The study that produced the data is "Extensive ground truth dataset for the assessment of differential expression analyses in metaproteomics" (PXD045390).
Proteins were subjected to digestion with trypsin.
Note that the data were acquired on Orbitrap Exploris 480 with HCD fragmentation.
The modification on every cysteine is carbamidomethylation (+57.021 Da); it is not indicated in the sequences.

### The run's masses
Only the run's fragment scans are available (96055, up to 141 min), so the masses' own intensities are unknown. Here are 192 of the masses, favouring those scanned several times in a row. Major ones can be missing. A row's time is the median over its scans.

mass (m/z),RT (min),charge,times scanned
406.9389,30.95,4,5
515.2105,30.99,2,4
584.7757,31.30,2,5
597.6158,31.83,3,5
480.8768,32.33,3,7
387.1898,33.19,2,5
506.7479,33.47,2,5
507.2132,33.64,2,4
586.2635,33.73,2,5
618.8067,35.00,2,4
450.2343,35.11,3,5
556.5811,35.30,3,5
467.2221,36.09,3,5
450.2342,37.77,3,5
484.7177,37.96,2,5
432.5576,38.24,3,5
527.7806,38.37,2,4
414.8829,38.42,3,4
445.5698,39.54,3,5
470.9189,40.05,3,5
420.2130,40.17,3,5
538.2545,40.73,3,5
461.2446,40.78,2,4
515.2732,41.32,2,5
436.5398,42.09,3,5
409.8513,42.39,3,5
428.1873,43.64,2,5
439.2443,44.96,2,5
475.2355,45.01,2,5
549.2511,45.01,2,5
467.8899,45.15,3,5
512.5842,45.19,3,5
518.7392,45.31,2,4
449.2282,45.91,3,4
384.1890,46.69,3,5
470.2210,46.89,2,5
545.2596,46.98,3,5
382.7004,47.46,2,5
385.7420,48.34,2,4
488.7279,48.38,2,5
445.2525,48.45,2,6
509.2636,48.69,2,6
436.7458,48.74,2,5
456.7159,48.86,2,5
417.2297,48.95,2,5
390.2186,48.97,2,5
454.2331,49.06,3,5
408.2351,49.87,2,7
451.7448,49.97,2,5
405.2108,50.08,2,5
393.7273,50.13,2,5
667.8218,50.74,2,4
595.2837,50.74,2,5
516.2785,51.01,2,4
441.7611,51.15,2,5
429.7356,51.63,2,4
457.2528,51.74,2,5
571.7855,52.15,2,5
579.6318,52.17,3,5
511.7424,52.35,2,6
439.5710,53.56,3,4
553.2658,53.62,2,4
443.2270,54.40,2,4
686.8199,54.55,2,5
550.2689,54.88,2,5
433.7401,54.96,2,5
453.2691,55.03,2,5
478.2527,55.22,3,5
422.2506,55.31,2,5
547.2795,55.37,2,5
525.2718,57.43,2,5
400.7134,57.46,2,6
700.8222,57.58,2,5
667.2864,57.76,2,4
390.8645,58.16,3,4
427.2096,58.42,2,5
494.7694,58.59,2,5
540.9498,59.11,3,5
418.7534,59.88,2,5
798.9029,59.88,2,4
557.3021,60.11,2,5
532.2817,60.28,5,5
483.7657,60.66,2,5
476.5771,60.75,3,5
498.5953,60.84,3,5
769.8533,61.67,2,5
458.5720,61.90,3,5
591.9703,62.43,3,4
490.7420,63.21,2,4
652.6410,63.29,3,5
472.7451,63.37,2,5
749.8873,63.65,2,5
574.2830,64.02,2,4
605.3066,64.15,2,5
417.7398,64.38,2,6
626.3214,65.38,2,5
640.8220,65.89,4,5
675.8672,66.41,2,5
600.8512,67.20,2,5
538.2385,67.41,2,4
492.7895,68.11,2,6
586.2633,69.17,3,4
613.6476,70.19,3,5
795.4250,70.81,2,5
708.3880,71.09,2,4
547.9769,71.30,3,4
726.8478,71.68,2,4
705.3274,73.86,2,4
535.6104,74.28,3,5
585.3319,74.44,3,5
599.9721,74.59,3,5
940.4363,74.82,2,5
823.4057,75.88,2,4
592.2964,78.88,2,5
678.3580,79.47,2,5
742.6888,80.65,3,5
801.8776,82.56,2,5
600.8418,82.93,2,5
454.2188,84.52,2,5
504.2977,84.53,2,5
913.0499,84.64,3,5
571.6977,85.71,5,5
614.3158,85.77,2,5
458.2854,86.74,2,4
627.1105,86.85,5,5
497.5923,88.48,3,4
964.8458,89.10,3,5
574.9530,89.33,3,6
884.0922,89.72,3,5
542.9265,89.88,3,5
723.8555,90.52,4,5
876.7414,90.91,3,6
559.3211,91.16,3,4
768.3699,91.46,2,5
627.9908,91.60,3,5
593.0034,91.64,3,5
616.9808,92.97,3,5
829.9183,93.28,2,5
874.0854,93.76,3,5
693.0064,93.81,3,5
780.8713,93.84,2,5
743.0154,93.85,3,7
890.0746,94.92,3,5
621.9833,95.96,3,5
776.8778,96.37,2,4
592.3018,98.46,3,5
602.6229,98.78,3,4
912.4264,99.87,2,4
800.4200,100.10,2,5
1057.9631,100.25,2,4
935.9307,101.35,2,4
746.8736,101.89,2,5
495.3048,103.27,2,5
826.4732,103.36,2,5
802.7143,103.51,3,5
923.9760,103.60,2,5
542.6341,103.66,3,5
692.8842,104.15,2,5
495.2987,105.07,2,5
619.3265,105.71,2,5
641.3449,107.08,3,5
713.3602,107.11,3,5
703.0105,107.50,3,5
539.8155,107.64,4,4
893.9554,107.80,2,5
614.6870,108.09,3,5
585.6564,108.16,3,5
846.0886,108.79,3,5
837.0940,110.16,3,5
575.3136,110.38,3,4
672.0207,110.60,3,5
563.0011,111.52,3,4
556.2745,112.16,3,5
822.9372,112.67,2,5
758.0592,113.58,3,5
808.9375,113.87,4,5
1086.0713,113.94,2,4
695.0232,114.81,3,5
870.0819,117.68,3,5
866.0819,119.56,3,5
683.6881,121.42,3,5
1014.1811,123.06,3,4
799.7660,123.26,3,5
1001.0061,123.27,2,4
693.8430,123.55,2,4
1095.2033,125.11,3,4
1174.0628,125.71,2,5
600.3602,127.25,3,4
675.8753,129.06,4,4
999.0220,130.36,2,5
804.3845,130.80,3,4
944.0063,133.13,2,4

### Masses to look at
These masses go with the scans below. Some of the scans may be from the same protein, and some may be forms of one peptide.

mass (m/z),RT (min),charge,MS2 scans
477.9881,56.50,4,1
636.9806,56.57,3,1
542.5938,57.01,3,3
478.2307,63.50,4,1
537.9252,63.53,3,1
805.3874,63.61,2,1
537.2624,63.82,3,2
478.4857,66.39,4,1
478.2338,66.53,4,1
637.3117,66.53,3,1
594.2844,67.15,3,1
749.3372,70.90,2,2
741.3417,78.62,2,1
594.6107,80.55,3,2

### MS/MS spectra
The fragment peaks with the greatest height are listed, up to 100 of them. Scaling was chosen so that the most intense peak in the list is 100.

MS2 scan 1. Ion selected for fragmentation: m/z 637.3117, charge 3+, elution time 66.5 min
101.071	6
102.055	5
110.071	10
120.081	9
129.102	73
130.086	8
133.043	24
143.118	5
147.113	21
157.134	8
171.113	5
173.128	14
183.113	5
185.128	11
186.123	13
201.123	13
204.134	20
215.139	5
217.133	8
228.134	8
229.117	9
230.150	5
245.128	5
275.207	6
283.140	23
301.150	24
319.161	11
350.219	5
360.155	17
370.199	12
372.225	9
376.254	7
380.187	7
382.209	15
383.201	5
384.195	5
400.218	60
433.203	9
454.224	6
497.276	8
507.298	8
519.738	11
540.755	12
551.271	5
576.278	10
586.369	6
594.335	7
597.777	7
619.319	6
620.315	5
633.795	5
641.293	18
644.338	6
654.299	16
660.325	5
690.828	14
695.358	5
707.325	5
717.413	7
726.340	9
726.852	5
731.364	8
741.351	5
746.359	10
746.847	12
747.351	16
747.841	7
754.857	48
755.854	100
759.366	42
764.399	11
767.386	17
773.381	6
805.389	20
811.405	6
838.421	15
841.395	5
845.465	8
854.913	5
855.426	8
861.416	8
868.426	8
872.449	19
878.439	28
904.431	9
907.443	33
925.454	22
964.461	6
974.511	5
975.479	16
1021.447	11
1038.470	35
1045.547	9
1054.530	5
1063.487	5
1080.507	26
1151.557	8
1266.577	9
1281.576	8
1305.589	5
Proposed sequence: N[Deamidated]GKVPFDICNQEMTKK (0.98)
Protein: DNA-directed RNA polymerase subunit beta' (rpoC, Q1MIE8, Rhizobium johnstonii)
Explained peaks:
ion	m/z
y(1)	147.11
y(2)	275.21
y(3)	376.25
y(4)	507.30
y(6)	764.40
y(7)	878.44
y(8)	1038.47
y(8)^2	519.74
y(9)	1151.56
y(9)^2	576.28
y(10)	1266.58
y(10)^2	633.80
y(11)^2	707.33
y(12)^2	755.85
y(13)^2	805.39
b(3)	301.15
b(4)	400.22
b(5)	497.28
b(6)	644.34
b(7)	759.37
b(7)^2	380.19
b(8)	872.45
y(1)-H2O	129.10
y(1)-NH3	130.09
y(7)-NH3	861.42
y(8)-NH3	1021.45
y(12)-H2O^2	746.85
b(3)-H2O	283.14
b(4)-H2O	382.21
b(7)-H2O	741.35
b(8)-NH3	855.43
a(4)	372.23
int(GK)	186.12
int(DI-CO)	201.12
int(PF-CO)	217.13
int(DI)	229.12
int(TK)	230.15
int(PF)	245.13
int(PFD)	360.16
Q immonium	101.07
E immonium	102.06
F immonium	120.08
C(cam) immonium	133.04
y(12)-H2O^2 M+1	747.35

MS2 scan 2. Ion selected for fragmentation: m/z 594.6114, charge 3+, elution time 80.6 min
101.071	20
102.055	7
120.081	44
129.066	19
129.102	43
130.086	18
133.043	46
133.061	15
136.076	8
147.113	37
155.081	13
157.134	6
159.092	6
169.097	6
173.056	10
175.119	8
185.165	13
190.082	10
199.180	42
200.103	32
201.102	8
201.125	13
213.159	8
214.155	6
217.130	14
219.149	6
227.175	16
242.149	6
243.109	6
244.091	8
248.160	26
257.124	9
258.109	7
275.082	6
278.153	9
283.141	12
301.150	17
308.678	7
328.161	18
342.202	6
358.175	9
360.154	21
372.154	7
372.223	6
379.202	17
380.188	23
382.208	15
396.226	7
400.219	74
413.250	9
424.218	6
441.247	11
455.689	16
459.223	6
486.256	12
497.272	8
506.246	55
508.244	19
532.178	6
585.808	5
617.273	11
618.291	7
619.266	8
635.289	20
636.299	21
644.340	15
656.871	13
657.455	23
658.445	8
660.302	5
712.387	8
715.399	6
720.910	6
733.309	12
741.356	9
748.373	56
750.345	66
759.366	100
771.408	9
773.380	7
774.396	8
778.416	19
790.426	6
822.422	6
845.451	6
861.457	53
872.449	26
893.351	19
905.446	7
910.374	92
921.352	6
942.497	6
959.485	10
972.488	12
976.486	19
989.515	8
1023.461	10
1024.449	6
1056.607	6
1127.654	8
Against scan 1, this peptide measures about 128.10 Da lighter. Recurring here: scan 1's b(3), b(4), b(5), b(6), b(7), b(7)^2, b(8) and y(1). Shifted by that mass: scan 1's y(3) to 248.16 (y(2) here), y(4) to 379.20 (y(3) here), y(6) to 636.30 (y(5) here), y(7) to 750.35 (y(6) here), y(8) to 910.37 (y(7) here).
Proposed sequence: N[Deamidated]GKVPFDICNQEMTK (0.98)
Protein: DNA-directed RNA polymerase subunit beta' (rpoC, Q1MIE8, Rhizobium johnstonii)
Explained peaks:
ion	m/z
y(1)	147.11
y(2)	248.16
y(3)	379.20
y(4)	508.24
y(5)	636.30
y(6)	750.35
y(7)	910.37
y(7)^2	455.69
y(8)	1023.46
b(2)	173.06
b(3)	301.15
b(4)	400.22
b(5)	497.27
b(6)	644.34
b(7)	759.37
b(7)^2	380.19
b(8)	872.45
y(1)-H2O	129.10
y(1)-NH3	130.09
y(5)-H2O	618.29
y(7)-NH3	893.35
b(3)-H2O	283.14
b(4)-H2O	382.21
a(4)	372.22
int(NQ)	243.11
int(QE)	258.11
int(CN)	275.08
int(PFD)	360.15
int(NQE)	372.15
int(VPFD)	459.22
int(CNQE)	532.18
Q immonium	101.07
E immonium	102.06
F immonium	120.08
C(cam) immonium	133.04

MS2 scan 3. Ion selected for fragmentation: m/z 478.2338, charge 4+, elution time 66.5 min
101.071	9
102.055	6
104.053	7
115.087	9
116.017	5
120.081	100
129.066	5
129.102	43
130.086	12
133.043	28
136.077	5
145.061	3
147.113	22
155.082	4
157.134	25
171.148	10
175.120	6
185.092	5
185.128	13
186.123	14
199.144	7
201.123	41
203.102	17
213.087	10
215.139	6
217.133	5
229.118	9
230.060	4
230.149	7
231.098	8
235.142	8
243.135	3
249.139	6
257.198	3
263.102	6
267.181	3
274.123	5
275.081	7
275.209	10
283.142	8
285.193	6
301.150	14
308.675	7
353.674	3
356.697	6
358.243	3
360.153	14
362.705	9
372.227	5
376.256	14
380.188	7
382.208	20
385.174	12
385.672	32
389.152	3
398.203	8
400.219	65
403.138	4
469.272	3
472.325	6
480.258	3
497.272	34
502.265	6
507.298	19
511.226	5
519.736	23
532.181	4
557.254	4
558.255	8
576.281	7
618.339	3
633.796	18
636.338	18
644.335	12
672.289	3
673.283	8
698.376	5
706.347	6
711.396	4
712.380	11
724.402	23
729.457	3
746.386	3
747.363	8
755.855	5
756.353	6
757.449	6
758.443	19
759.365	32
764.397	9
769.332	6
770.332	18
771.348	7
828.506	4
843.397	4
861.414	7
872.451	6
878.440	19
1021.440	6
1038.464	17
The same neutral mass as scan 1, at another charge and at about the same time. Shared peaks include scan 1's y(4), y(6), y(7), y(8), y(8)^2, y(9)^2, y(10)^2 and y(12)^2.
Proposed sequence: N[Deamidated]GKVPFDICNQEMTKK (0.98)
Protein: DNA-directed RNA polymerase subunit beta' (rpoC, Q1MIE8, Rhizobium johnstonii)
Explained peaks:
ion	m/z
y(1)	147.11
y(2)	275.21
y(3)	376.26
y(4)	507.30
y(5)	636.34
y(6)	764.40
y(7)	878.44
y(8)	1038.46
y(8)^2	519.74
y(9)^2	576.28
y(10)^2	633.80
y(12)^2	755.86
b(3)	301.15
b(4)	400.22
b(5)	497.27
b(5)^2	249.14
b(6)	644.34
b(7)	759.37
b(7)^2	380.19
b(8)	872.45
y(1)-H2O	129.10
y(1)-NH3	130.09
y(2)-H2O	257.20
y(3)-H2O	358.24
y(6)-H2O	746.39
y(6)-NH3	747.36
y(7)-NH3	861.41
y(8)-NH3	1021.44
y(8)-NH3^2	511.23
b(3)-H2O	283.14
b(4)-H2O	382.21
a(2)	145.06
a(4)	372.23
int(GK)	186.12
int(DI-CO)	201.12
int(DI)	229.12
int(TK)	230.15
int(FD)	263.10
int(IC)	274.12
int(CN)	275.08
int(GKV)	285.19
int(PFD)	360.15
int(DIC)	389.15
int(CNQ)	403.14
int(CNQE)	532.18
Q immonium	101.07
E immonium	102.06
M immonium	104.05
F immonium	120.08
C(cam) immonium	133.04
y(12)^2 M+1	756.35

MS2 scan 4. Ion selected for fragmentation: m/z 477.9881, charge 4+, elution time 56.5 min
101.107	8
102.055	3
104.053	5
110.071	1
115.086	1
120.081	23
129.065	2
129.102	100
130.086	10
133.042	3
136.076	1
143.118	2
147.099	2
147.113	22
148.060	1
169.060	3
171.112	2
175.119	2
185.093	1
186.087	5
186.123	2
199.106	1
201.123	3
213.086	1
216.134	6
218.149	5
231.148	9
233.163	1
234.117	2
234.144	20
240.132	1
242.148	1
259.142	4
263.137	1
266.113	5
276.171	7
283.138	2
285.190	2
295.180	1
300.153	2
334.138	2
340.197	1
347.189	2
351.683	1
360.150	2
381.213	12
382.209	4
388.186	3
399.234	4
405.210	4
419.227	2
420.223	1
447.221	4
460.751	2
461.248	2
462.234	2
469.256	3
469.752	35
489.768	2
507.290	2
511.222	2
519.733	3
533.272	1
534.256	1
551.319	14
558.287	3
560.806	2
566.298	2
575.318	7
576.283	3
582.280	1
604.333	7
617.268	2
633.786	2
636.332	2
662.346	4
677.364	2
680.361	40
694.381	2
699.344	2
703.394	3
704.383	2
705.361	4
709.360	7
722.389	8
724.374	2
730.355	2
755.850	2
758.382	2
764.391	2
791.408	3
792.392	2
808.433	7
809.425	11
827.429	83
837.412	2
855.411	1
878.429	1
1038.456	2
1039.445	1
Relative to scan 3, the neutral mass is about 0.98 Da lighter. The peaks in common include scan 3's y(5), y(6), y(7), y(8), y(8)^2, y(9)^2, y(10)^2 and y(12)^2. Shifted by that mass: scan 3's b(4) to 399.23, b(7) to 758.38.
Proposed sequence: NGKVPFDICNQEMTKK (0.99)
Protein: DNA-directed RNA polymerase subunit beta' (rpoC, Q1MIE8, Rhizobium johnstonii)
Explained peaks:
ion	m/z
y(1)	147.11
y(4)	507.29
y(5)	636.33
y(6)	764.39
y(7)	878.43
y(8)	1038.46
y(8)^2	519.73
y(9)^2	576.28
y(10)^2	633.79
y(12)^2	755.85
b(4)	399.23
b(7)	758.38
y(1)-H2O	129.10
y(1)-NH3	130.09
y(8)-NH3^2	511.22
b(3)-NH3	283.14
b(4)-NH3	382.21
b(5)-NH3^2	240.13
K immonium	101.11
E immonium	102.06
M immonium	104.05
F immonium	120.08
C(cam) immonium	133.04

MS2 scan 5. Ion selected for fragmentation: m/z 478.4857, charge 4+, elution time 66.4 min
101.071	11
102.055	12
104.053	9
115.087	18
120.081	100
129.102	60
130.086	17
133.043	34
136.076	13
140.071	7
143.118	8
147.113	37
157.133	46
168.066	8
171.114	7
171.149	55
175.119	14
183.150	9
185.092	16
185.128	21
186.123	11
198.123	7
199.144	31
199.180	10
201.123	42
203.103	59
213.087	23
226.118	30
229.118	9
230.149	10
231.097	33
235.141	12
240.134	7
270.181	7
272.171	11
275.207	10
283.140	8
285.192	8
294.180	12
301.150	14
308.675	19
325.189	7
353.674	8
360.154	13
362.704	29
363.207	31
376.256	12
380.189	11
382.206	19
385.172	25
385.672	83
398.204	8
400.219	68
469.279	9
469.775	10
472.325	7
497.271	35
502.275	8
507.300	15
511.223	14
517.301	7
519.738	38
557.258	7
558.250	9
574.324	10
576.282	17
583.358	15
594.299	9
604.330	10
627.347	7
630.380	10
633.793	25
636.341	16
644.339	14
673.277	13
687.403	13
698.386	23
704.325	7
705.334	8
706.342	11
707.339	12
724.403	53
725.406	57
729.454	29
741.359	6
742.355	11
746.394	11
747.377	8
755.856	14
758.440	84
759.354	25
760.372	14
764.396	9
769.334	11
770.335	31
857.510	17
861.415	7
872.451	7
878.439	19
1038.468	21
Proposed sequence: N[Deamidated]GKVPFDICNQEMTKK via the M+1 peak (0.90)
Protein: DNA-directed RNA polymerase subunit beta' (rpoC, Q1MIE8, Rhizobium johnstonii)
Explained peaks:
ion	m/z
y(1)	147.11
y(2)	275.21
y(3)	376.26
y(4)	507.30
y(5)	636.34
y(6)	764.40
y(7)	878.44
y(8)	1038.47
y(8)^2	519.74
y(9)^2	576.28
y(10)^2	633.79
y(12)^2	755.86
b(3)	301.15
b(4)	400.22
b(5)	497.27
b(6)	644.34
b(7)^2	380.19
b(8)	872.45
y(1)-H2O	129.10
y(1)-NH3	130.09
y(6)-H2O	746.39
y(6)-NH3	747.38
y(7)-NH3	861.42
y(8)-NH3^2	511.22
b(3)-H2O	283.14
b(4)-H2O	382.21
b(5)-H2O^2	240.13
b(7)-H2O	741.36
a(5)	469.28
int(GKV)	285.19
int(PFD)	360.15
Q immonium	101.07
E immonium	102.06
M immonium	104.05
F immonium	120.08
C(cam) immonium	133.04

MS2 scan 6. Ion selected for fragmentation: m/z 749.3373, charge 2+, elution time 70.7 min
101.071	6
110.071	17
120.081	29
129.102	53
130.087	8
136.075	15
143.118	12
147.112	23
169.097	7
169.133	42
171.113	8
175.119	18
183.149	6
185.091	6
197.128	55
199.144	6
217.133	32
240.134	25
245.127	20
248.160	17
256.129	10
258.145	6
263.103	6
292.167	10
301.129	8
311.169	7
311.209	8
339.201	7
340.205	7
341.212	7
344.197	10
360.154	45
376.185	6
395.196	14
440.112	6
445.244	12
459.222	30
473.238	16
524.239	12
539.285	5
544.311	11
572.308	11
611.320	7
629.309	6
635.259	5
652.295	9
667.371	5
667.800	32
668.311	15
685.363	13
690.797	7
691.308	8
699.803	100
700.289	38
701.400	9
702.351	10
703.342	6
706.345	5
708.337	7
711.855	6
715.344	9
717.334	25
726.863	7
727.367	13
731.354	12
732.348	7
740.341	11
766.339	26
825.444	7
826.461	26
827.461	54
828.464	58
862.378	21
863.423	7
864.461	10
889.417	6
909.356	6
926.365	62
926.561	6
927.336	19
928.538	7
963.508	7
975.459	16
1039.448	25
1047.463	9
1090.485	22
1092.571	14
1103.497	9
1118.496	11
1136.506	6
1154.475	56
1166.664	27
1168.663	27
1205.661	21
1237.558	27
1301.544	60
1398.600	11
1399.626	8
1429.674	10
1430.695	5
Proposed sequence: VPFDICNQEM[Oxidation]TK (0.99)
Protein: DNA-directed RNA polymerase subunit beta' (rpoC, Q1MIE8, Rhizobium johnstonii)
Explained peaks:
ion	m/z
y(1)	147.11
y(2)	248.16
y(3)	395.20
y(4)	524.24
y(5)	652.30
y(6)	766.34
y(7)	926.37
y(8)	1039.45
y(9)	1154.48
y(10)	1301.54
y(11)	1398.60
y(11)^2	699.80
b(2)	197.13
b(3)	344.20
b(4)	459.22
b(5)	572.31
y(1)-H2O	129.10
y(1)-NH3	130.09
y(8)-CH4SO	975.46
y(9)-CH4SO	1090.49
y(11)-CH4SO^2	667.80
y(11)-H2O^2	690.80
a(2)	169.13
a(5)	544.31
prec-CH4SO^2	717.33
prec-H2O^2	740.34
int(PFD)	360.15
int(FDI)	376.19
int(PFDI)	473.24
Q immonium	101.07
F immonium	120.08

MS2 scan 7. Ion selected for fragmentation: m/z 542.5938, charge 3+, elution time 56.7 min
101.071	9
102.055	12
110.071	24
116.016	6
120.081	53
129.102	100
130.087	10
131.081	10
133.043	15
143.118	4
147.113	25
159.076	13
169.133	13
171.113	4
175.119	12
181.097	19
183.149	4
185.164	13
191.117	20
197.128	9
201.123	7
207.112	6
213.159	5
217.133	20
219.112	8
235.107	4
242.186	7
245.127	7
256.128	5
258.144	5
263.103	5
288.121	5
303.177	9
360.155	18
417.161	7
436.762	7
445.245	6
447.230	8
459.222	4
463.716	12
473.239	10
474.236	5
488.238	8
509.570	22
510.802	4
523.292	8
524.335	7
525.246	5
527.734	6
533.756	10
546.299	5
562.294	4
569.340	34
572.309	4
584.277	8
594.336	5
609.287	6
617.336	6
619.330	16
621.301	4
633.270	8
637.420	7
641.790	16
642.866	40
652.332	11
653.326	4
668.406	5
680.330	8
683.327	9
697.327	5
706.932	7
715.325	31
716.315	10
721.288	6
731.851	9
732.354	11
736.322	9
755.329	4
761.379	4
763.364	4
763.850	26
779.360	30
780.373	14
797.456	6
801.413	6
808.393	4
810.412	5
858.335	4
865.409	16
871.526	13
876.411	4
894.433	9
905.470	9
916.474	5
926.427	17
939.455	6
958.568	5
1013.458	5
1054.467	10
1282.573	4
Relative to scan 6, the neutral mass is about 128.10 Da heavier. Recurring here: that scan's b(2), b(4), b(5) and y(1). Moved by the same mass: scan 6's y(3) to 523.29 (y(4) here), y(4) to 652.33 (y(5) here), y(6) to 894.43 (y(7) here), y(7) to 1054.47 (y(8) here), y(9) to 1282.57 (y(10) here).
Proposed sequence: VPFDICNQEM[Oxidation]TKK (0.99)
Protein: DNA-directed RNA polymerase subunit beta' (rpoC, Q1MIE8, Rhizobium johnstonii)
Explained peaks:
ion	m/z
y(1)	147.11
y(4)	523.29
y(5)	652.33
y(7)	894.43
y(8)	1054.47
y(8)^2	527.73
y(9)^2	584.28
y(10)	1282.57
y(10)^2	641.79
y(11)^2	715.33
y(12)^2	763.85
y(12)^3	509.57
b(2)	197.13
b(4)	459.22
b(5)	572.31
y(1)-H2O	129.10
y(1)-NH3	130.09
y(6)-NH3	763.36
y(11)-CH4SO^2	683.33
y(12)-CH4SO^2	731.85
a(2)	169.13
int(PFD)	360.16
int(PFDI)	473.24
int(PFDIC)	633.27
Q immonium	101.07
E immonium	102.06
F immonium	120.08
C(cam) immonium	133.04
y(12)-CH4SO^2 M+1	732.35
Apparently also in the isolation window: TGEEVPISPR, 2+, precursor 542.79. Ions: b(2) 159.08, y(1) 175.12, b(3) 288.12, b(4) 417.16, y(5) 569.34, y(6) 668.41

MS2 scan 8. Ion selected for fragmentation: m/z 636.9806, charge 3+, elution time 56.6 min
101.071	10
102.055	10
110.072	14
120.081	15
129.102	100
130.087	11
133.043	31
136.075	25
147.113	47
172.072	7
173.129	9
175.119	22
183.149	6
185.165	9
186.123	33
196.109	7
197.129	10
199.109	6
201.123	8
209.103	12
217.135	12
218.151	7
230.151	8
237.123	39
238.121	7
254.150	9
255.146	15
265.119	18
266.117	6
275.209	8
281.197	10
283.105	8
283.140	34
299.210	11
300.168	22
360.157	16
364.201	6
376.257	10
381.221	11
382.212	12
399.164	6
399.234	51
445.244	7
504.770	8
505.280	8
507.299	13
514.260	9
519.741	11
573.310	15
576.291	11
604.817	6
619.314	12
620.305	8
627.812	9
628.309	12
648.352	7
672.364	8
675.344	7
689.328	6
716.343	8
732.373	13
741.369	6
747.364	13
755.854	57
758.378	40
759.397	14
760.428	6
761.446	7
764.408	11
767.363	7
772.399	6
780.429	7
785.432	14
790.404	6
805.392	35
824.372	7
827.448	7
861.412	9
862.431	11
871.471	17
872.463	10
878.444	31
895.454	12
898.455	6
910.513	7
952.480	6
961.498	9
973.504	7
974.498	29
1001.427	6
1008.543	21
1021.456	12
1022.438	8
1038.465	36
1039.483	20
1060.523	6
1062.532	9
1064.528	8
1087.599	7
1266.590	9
Same neutral mass as scan 4, at another charge and at about the same time. Shared peaks include scan 4's y(1), y(4), y(6), y(7), y(8), y(8)^2, y(9)^2 and y(12)^2.
Proposed sequence: NGKVPFDICNQEMTKK (0.99)
Protein: DNA-directed RNA polymerase subunit beta' (rpoC, Q1MIE8, Rhizobium johnstonii)
Explained peaks:
ion	m/z
y(1)	147.11
y(2)	275.21
y(3)	376.26
y(4)	507.30
y(4)^2	254.15
y(6)	764.41
y(7)	878.44
y(8)	1038.47
y(8)^2	519.74
y(9)^2	576.29
y(10)	1266.59
y(12)^2	755.85
y(13)^2	805.39
b(2)	172.07
b(3)	300.17
b(4)	399.23
b(7)	758.38
b(8)	871.47
y(1)-H2O	129.10
y(1)-NH3	130.09
y(5)-NH3	619.31
y(6)-NH3	747.36
y(7)-NH3	861.41
y(8)-NH3	1021.46
b(3)-NH3	283.14
b(4)-H2O	381.22
b(4)-NH3	382.21
b(7)-NH3	741.37
b(11)-H2O^2	628.31
int(GK)	186.12
int(VP)	197.13
int(TK)	230.15
int(PFD)	360.16
Q immonium	101.07
E immonium	102.06
F immonium	120.08
C(cam) immonium	133.04

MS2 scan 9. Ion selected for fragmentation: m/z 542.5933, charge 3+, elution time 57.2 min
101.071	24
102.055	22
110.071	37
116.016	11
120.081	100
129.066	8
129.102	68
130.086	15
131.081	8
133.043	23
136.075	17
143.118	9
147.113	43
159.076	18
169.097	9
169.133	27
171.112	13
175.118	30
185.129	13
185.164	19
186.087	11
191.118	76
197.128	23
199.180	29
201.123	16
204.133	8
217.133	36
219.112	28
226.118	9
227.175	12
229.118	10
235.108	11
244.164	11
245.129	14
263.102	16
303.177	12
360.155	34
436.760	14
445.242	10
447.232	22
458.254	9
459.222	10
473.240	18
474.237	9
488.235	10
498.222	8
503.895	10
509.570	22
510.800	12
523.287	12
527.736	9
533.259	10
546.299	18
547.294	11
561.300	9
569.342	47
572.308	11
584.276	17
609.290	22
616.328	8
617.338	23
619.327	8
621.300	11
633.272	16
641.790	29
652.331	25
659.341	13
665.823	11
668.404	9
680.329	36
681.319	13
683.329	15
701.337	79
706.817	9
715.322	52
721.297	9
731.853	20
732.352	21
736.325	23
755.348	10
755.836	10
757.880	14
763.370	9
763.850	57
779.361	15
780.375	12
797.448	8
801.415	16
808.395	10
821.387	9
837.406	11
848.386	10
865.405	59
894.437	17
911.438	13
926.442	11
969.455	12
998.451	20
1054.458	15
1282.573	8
The same precursor as scan 7 and at about the same time. Shared peaks include scan 7's y(8), y(8)^2, y(9)^2, y(10), y(10)^2, y(11)^2, y(12)^2 and y(12)^3.
Proposed sequence: VPFDICNQEM[Oxidation]TKK (0.99)
Protein: DNA-directed RNA polymerase subunit beta' (rpoC, Q1MIE8, Rhizobium johnstonii)
Explained peaks:
ion	m/z
y(1)	147.11
y(4)	523.29
y(5)	652.33
y(7)	894.44
y(8)	1054.46
y(8)^2	527.74
y(9)^2	584.28
y(10)	1282.57
y(10)^2	641.79
y(11)^2	715.32
y(12)^2	763.85
y(12)^3	509.57
b(2)	197.13
b(4)	459.22
b(5)	572.31
y(1)-H2O	129.10
y(1)-NH3	130.09
y(6)-NH3	763.37
y(10)-NH3^2	633.27
y(11)-CH4SO^2	683.33
y(11)-NH3^2	706.82
y(12)-CH4SO^2	731.85
a(2)	169.13
int(PFD)	360.16
int(PFDI)	473.24
Q immonium	101.07
E immonium	102.06
F immonium	120.08
C(cam) immonium	133.04
y(12)-CH4SO^2 M+1	732.35

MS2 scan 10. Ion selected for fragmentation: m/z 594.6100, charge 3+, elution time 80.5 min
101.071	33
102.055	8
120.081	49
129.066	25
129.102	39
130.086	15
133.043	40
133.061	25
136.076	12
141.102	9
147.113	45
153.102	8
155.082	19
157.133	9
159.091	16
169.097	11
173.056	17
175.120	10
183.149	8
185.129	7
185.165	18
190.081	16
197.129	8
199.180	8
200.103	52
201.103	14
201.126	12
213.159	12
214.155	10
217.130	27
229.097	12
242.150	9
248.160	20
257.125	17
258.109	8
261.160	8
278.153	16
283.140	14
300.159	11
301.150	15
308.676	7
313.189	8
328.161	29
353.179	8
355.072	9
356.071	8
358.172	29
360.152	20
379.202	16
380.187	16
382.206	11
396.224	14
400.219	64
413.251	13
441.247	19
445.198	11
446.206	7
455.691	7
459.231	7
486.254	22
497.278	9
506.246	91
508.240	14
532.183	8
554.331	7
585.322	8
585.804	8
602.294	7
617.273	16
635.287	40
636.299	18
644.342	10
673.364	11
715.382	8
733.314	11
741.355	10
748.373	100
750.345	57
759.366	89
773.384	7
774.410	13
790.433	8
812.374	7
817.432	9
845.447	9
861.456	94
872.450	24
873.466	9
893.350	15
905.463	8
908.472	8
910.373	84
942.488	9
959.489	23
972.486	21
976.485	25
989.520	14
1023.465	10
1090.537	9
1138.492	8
Same precursor as scan 2 and at about the same time. Shared peaks include that scan's y(2), y(3), y(4), y(5), y(6), y(7), y(7)^2 and y(8).
Proposed sequence: N[Deamidated]GKVPFDICNQEMTK (0.98)
Protein: DNA-directed RNA polymerase subunit beta' (rpoC, Q1MIE8, Rhizobium johnstonii)
Explained peaks:
ion	m/z
y(1)	147.11
y(2)	248.16
y(3)	379.20
y(4)	508.24
y(5)	636.30
y(6)	750.35
y(7)	910.37
y(7)^2	455.69
y(8)	1023.47
y(9)	1138.49
b(2)	173.06
b(3)	301.15
b(4)	400.22
b(6)	644.34
b(7)	759.37
b(7)^2	380.19
b(8)	872.45
y(1)-H2O	129.10
y(1)-NH3	130.09
y(6)-NH3	733.31
y(7)-NH3	893.35
b(3)-H2O	283.14
b(4)-H2O	382.21
int(PFD)	360.15
int(CNQE)	532.18
Q immonium	101.07
E immonium	102.06
F immonium	120.08
C(cam) immonium	133.04

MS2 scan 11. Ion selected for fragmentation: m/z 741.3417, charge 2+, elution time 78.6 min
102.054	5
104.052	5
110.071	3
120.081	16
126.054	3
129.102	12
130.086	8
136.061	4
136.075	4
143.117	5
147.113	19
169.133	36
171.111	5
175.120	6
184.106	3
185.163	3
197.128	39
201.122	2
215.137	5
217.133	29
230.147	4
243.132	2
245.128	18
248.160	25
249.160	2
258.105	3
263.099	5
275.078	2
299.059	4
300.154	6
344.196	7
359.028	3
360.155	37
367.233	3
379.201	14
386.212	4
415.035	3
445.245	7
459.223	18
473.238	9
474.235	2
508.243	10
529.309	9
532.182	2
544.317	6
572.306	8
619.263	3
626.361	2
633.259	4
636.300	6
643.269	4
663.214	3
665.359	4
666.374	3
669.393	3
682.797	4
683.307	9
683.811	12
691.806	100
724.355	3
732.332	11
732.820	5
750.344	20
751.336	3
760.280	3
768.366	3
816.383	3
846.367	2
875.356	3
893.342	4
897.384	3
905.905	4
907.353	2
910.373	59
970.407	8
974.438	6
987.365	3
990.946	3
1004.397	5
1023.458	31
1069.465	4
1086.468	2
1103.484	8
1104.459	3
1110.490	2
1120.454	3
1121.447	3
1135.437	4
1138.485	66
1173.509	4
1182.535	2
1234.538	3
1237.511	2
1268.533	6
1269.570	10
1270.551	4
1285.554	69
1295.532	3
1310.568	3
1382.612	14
Against scan 6, this peptide measures about 15.99 Da lighter. Shared peaks include scan 6's b(2), b(3), b(4), b(5), y(1) and y(2). Moved by the same mass: scan 6's y(3) to 379.20, y(4) to 508.24, y(5) to 636.30, y(6) to 750.34, y(7) to 910.37.
Proposed sequence: VPFDICNQEMTK (0.99)
Protein: DNA-directed RNA polymerase subunit beta' (rpoC, Q1MIE8, Rhizobium johnstonii)
Explained peaks:
ion	m/z
y(1)	147.11
y(2)	248.16
y(3)	379.20
y(4)	508.24
y(5)	636.30
y(6)	750.34
y(7)	910.37
y(8)	1023.46
y(9)	1138.49
y(10)	1285.55
y(11)	1382.61
y(11)^2	691.81
b(2)	197.13
b(3)	344.20
b(4)	459.22
b(5)	572.31
b(6)	732.33
b(8)	974.44
b(9)	1103.48
y(1)-H2O	129.10
y(1)-NH3	130.09
y(2)-H2O	230.15
y(7)-NH3	893.34
y(10)-NH3	1268.53
y(11)-H2O^2	682.80
a(2)	169.13
prec-NH3^2	732.82
int(PF-CO)	217.13
int(PF)	245.13
int(QE)	258.11
int(CN)	275.08
int(PFD)	360.16
int(PFDI)	473.24
int(CNQE)	532.18
E immonium	102.05
M immonium	104.05
F immonium	120.08

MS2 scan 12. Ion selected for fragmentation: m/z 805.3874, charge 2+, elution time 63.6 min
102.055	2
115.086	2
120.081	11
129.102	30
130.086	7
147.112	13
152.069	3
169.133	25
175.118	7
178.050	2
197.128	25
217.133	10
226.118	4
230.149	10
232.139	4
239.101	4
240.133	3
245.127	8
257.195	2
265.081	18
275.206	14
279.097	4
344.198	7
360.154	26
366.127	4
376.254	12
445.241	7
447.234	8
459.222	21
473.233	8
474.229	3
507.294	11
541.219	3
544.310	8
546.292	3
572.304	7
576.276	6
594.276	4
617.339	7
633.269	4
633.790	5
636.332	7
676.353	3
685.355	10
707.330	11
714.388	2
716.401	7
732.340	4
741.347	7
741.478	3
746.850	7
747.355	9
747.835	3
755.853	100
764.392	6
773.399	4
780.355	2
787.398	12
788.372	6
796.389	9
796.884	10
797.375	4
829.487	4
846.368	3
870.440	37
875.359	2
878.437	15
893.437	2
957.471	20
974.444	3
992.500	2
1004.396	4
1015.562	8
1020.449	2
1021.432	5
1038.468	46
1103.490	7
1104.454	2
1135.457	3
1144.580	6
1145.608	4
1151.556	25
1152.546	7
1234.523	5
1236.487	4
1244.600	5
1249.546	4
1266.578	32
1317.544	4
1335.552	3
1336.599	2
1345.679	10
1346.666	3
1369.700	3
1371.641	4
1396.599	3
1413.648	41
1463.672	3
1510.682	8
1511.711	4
Against scan 9, the neutral mass is about 16.00 Da lighter. Recurring here: scan 9's b(2), b(4), b(5) and y(1). Shifted by that mass, divided by the ion's charge: scan 9's y(4) to 507.29, y(5) to 636.33, y(7) to 878.44, y(8) to 1038.47, y(9)^2 to 576.28.
Proposed sequence: VPFDICNQEMTKK (0.99)
Protein: DNA-directed RNA polymerase subunit beta' (rpoC, Q1MIE8, Rhizobium johnstonii)
Explained peaks:
ion	m/z
y(1)	147.11
y(2)	275.21
y(3)	376.25
y(4)	507.29
y(5)	636.33
y(6)	764.39
y(7)	878.44
y(8)	1038.47
y(9)	1151.56
y(9)^2	576.28
y(10)	1266.58
y(10)^2	633.79
y(11)	1413.65
y(11)^2	707.33
y(12)	1510.68
y(12)^2	755.85
b(2)	197.13
b(3)	344.20
b(4)	459.22
b(5)	572.30
b(6)	732.34
b(7)	846.37
b(8)	974.44
b(9)	1103.49
b(10)	1234.52
b(11)	1335.55
b(12)	1463.67
y(1)-H2O	129.10
y(1)-NH3	130.09
y(2)-H2O	257.20
y(8)-H2O	1020.45
y(8)-NH3	1021.43
y(10)-NH3	1249.55
y(11)-NH3	1396.60
y(12)-H2O^2	746.85
y(12)-NH3^2	747.36
b(11)-H2O	1317.54
a(2)	169.13
a(5)	544.31
prec-H2O^2	796.39
prec-NH3^2	796.88
int(PF-CO)	217.13
int(TK)	230.15
int(PF)	245.13
int(PFD)	360.15
int(PFDIC)	633.27
E immonium	102.06
F immonium	120.08

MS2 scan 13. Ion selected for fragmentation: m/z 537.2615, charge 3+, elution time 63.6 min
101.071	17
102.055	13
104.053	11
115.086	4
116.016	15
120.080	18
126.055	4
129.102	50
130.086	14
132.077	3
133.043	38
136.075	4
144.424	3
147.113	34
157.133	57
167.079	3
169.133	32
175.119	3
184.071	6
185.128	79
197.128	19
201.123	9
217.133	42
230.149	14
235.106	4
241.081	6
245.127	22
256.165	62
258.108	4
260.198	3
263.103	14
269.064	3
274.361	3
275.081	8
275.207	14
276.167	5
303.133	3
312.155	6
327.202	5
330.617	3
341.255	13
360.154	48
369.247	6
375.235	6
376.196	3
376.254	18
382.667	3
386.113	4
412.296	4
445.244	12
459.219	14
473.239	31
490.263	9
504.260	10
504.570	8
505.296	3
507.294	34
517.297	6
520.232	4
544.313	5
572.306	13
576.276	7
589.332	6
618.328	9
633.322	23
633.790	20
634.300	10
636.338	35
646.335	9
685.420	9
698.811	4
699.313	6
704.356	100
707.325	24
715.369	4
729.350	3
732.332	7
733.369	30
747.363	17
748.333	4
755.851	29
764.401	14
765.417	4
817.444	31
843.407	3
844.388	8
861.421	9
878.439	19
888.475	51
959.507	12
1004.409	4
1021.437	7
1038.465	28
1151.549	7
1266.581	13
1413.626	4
Same neutral mass as scan 12, at another charge and at about the same time. Recurring here: scan 12's y(8), y(9), y(9)^2, y(10), y(10)^2, y(11), y(11)^2 and y(12)^2.
Proposed sequence: VPFDICNQEMTKK (0.99)
Protein: DNA-directed RNA polymerase subunit beta' (rpoC, Q1MIE8, Rhizobium johnstonii)
Explained peaks:
ion	m/z
y(1)	147.11
y(2)	275.21
y(3)	376.25
y(4)	507.29
y(5)	636.34
y(6)	764.40
y(7)	878.44
y(8)	1038.47
y(9)	1151.55
y(9)^2	576.28
y(10)	1266.58
y(10)^2	633.79
y(11)	1413.63
y(11)^2	707.33
y(12)^2	755.85
b(2)	197.13
b(4)	459.22
b(5)	572.31
b(6)	732.33
y(1)-H2O	129.10
y(1)-NH3	130.09
y(4)-NH3	490.26
y(5)-H2O	618.33
y(6)-NH3	747.36
y(7)-NH3	861.42
y(8)-NH3	1021.44
y(11)-NH3^2	698.81
a(2)	169.13
a(5)	544.31
int(PFD)	360.15
int(PFDI)	473.24
Q immonium	101.07
E immonium	102.06
M immonium	104.05
F immonium	120.08
C(cam) immonium	133.04
y(11)-NH3^2 M+1	699.31

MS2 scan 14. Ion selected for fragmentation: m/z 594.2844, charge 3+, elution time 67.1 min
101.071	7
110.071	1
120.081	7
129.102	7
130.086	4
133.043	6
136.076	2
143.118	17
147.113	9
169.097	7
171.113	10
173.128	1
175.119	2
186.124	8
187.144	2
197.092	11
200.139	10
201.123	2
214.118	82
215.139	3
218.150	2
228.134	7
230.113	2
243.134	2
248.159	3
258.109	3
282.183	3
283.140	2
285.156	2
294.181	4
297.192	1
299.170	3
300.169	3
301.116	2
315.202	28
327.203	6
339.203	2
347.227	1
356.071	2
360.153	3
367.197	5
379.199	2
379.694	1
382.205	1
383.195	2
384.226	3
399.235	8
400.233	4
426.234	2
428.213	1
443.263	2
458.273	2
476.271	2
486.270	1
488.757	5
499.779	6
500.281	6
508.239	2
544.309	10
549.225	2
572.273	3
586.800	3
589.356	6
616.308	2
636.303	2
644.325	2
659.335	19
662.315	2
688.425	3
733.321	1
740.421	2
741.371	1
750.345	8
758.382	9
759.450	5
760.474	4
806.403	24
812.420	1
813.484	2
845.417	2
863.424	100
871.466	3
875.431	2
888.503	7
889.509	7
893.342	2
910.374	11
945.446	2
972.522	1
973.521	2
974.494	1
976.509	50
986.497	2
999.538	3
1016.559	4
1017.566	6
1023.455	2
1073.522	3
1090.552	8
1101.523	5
Relative to scan 10, the neutral mass is about 0.98 Da lighter. Recurring here: that scan's y(1), y(2), y(3), y(4), y(5), y(6), y(7) and y(8). Shifted by that mass, divided by the ion's charge: that scan's b(3) to 300.17, b(4) to 399.24, b(7) to 758.38, b(7)^2 to 379.69, b(8) to 871.47.
Proposed sequence: NGKVPFDICNQEMTK (0.90)
Protein: DNA-directed RNA polymerase subunit beta' (rpoC, Q1MIE8, Rhizobium johnstonii)
Explained peaks:
ion	m/z
y(1)	147.11
y(2)	248.16
y(3)	379.20
y(4)	508.24
y(5)	636.30
y(6)	750.35
y(7)	910.37
y(8)	1023.46
b(3)	300.17
b(4)	399.24
b(7)	758.38
b(7)^2	379.69
b(8)	871.47
y(1)-H2O	129.10
y(1)-NH3	130.09
y(6)-NH3	733.32
y(7)-NH3	893.34
b(3)-NH3	283.14
b(4)-NH3	382.21
Q immonium	101.07
F immonium	120.08
C(cam) immonium	133.04
Apparently also in the isolation window: AVQEAVLETVK, 2+, precursor 593.84. Ions: b(2) 171.11, b(3) 299.17, y(3) 347.23, b(4) 428.21, y(4) 476.27, y(5) 589.36, y(6) 688.43, y(8) 888.50, y(9) 1016.56

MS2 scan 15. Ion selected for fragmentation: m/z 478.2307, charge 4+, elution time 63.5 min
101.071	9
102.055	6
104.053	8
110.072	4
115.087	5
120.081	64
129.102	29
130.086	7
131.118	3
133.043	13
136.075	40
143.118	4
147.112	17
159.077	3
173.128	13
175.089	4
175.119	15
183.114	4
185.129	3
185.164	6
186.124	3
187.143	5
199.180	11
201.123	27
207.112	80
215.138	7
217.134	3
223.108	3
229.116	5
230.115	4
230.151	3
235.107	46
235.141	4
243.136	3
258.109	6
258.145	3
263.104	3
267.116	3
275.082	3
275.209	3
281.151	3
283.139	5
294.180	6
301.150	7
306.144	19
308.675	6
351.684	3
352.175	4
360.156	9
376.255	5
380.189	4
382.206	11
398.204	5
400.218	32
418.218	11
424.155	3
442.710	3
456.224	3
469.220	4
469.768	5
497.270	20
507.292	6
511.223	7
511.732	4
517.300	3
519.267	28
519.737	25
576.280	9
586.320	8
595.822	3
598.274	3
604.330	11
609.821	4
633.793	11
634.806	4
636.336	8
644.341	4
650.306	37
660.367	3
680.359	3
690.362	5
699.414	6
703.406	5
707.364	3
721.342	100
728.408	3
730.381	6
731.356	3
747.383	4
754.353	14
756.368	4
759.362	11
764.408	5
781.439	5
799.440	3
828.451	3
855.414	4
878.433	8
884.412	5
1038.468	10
The same precursor as scan 3, but 3 min earlier. Recurring here: scan 3's y(3), y(4), y(5), y(7), y(8), y(8)^2, y(9)^2 and y(10)^2.
Proposed sequence: N[Deamidated]GKVPFDICNQEMTKK (0.98)
Protein: DNA-directed RNA polymerase subunit beta' (rpoC, Q1MIE8, Rhizobium johnstonii)
Explained peaks:
ion	m/z
y(1)	147.11
y(2)	275.21
y(3)	376.26
y(4)	507.29
y(5)	636.34
y(7)	878.43
y(8)	1038.47
y(8)^2	519.74
y(9)^2	576.28
y(10)^2	633.79
b(3)	301.15
b(4)	400.22
b(5)	497.27
b(6)	644.34
b(7)	759.36
b(7)^2	380.19
y(1)-H2O	129.10
y(1)-NH3	130.09
y(8)-NH3^2	511.22
b(3)-H2O	283.14
b(4)-H2O	382.21
b(8)-NH3	855.41
int(PFD)	360.16
Q immonium	101.07
E immonium	102.06
M immonium	104.05
F immonium	120.08
C(cam) immonium	133.04

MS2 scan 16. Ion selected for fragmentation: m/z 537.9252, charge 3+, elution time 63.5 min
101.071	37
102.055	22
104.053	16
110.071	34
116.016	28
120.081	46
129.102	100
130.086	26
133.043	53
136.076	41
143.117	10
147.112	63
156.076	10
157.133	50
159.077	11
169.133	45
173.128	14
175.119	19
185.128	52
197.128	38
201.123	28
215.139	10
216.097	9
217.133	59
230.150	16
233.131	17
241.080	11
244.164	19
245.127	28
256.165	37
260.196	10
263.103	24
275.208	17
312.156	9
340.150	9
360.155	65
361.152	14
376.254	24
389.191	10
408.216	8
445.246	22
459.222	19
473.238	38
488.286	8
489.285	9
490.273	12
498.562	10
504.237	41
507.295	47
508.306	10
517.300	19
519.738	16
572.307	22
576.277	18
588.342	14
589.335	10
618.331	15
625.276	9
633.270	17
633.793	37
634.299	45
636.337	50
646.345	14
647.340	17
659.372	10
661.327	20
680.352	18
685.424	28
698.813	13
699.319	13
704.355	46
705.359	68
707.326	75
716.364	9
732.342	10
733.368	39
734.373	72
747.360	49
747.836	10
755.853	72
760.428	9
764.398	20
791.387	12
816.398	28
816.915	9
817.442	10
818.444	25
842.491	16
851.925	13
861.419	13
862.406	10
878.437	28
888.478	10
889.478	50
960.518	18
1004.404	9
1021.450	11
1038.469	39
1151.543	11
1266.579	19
Proposed sequence: VPFDICNQEMTKK via the M+2 peak (0.90)
Protein: DNA-directed RNA polymerase subunit beta' (rpoC, Q1MIE8, Rhizobium johnstonii)
Explained peaks:
ion	m/z
y(1)	147.11
y(2)	275.21
y(3)	376.25
y(4)	507.30
y(5)	636.34
y(6)	764.40
y(7)	878.44
y(8)	1038.47
y(8)^2	519.74
y(9)	1151.54
y(9)^2	576.28
y(10)	1266.58
y(10)^2	633.79
y(11)^2	707.33
y(12)^2	755.85
y(12)^3	504.24
b(2)	197.13
b(4)	459.22
b(5)	572.31
b(6)	732.34
y(1)-H2O	129.10
y(1)-NH3	130.09
y(4)-H2O	489.29
y(4)-NH3	490.27
y(5)-H2O	618.33
y(7)-NH3	861.42
y(8)-NH3	1021.45
y(10)-NH3^2	625.28
y(11)-NH3^2	698.81
a(2)	169.13
int(PFD)	360.16
int(PFDI)	473.24
int(PFDIC)	633.27
Q immonium	101.07
E immonium	102.06
M immonium	104.05
F immonium	120.08
C(cam) immonium	133.04
y(10)^2 M+1	634.30
y(11)-NH3^2 M+1	699.32

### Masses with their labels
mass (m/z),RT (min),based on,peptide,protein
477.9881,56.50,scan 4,NGKVPFDICNQEMTKK,rpoC
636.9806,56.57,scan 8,NGKVPFDICNQEMTKK,rpoC
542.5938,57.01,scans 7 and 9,VPFDICNQEM[Oxidation]TKK,rpoC
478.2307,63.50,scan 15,N[Deamidated]GKVPFDICNQEMTKK,rpoC
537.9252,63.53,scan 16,VPFDICNQEMTKK via the M+2 peak,rpoC
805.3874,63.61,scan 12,VPFDICNQEMTKK,rpoC
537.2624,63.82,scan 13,VPFDICNQEMTKK,rpoC
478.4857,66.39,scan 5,N[Deamidated]GKVPFDICNQEMTKK via the M+1 peak,rpoC
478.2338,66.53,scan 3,N[Deamidated]GKVPFDICNQEMTKK,rpoC
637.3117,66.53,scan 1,N[Deamidated]GKVPFDICNQEMTKK,rpoC
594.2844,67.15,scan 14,NGKVPFDICNQEMTK,rpoC
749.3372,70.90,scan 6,VPFDICNQEM[Oxidation]TK,rpoC
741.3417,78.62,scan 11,VPFDICNQEMTK,rpoC
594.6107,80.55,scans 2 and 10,N[Deamidated]GKVPFDICNQEMTK,rpoC

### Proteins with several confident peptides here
- Scans 1, 2, 3, 4, 5, 6, 7, 8, 9, 10, 11, 12, 13, 14, 15 and 16: 4 peptides of DNA-directed RNA polymerase subunit beta' (rpoC, Q1MIE8, Rhizobium johnstonii). These scans cover residues 584-599 of its 1402 residues.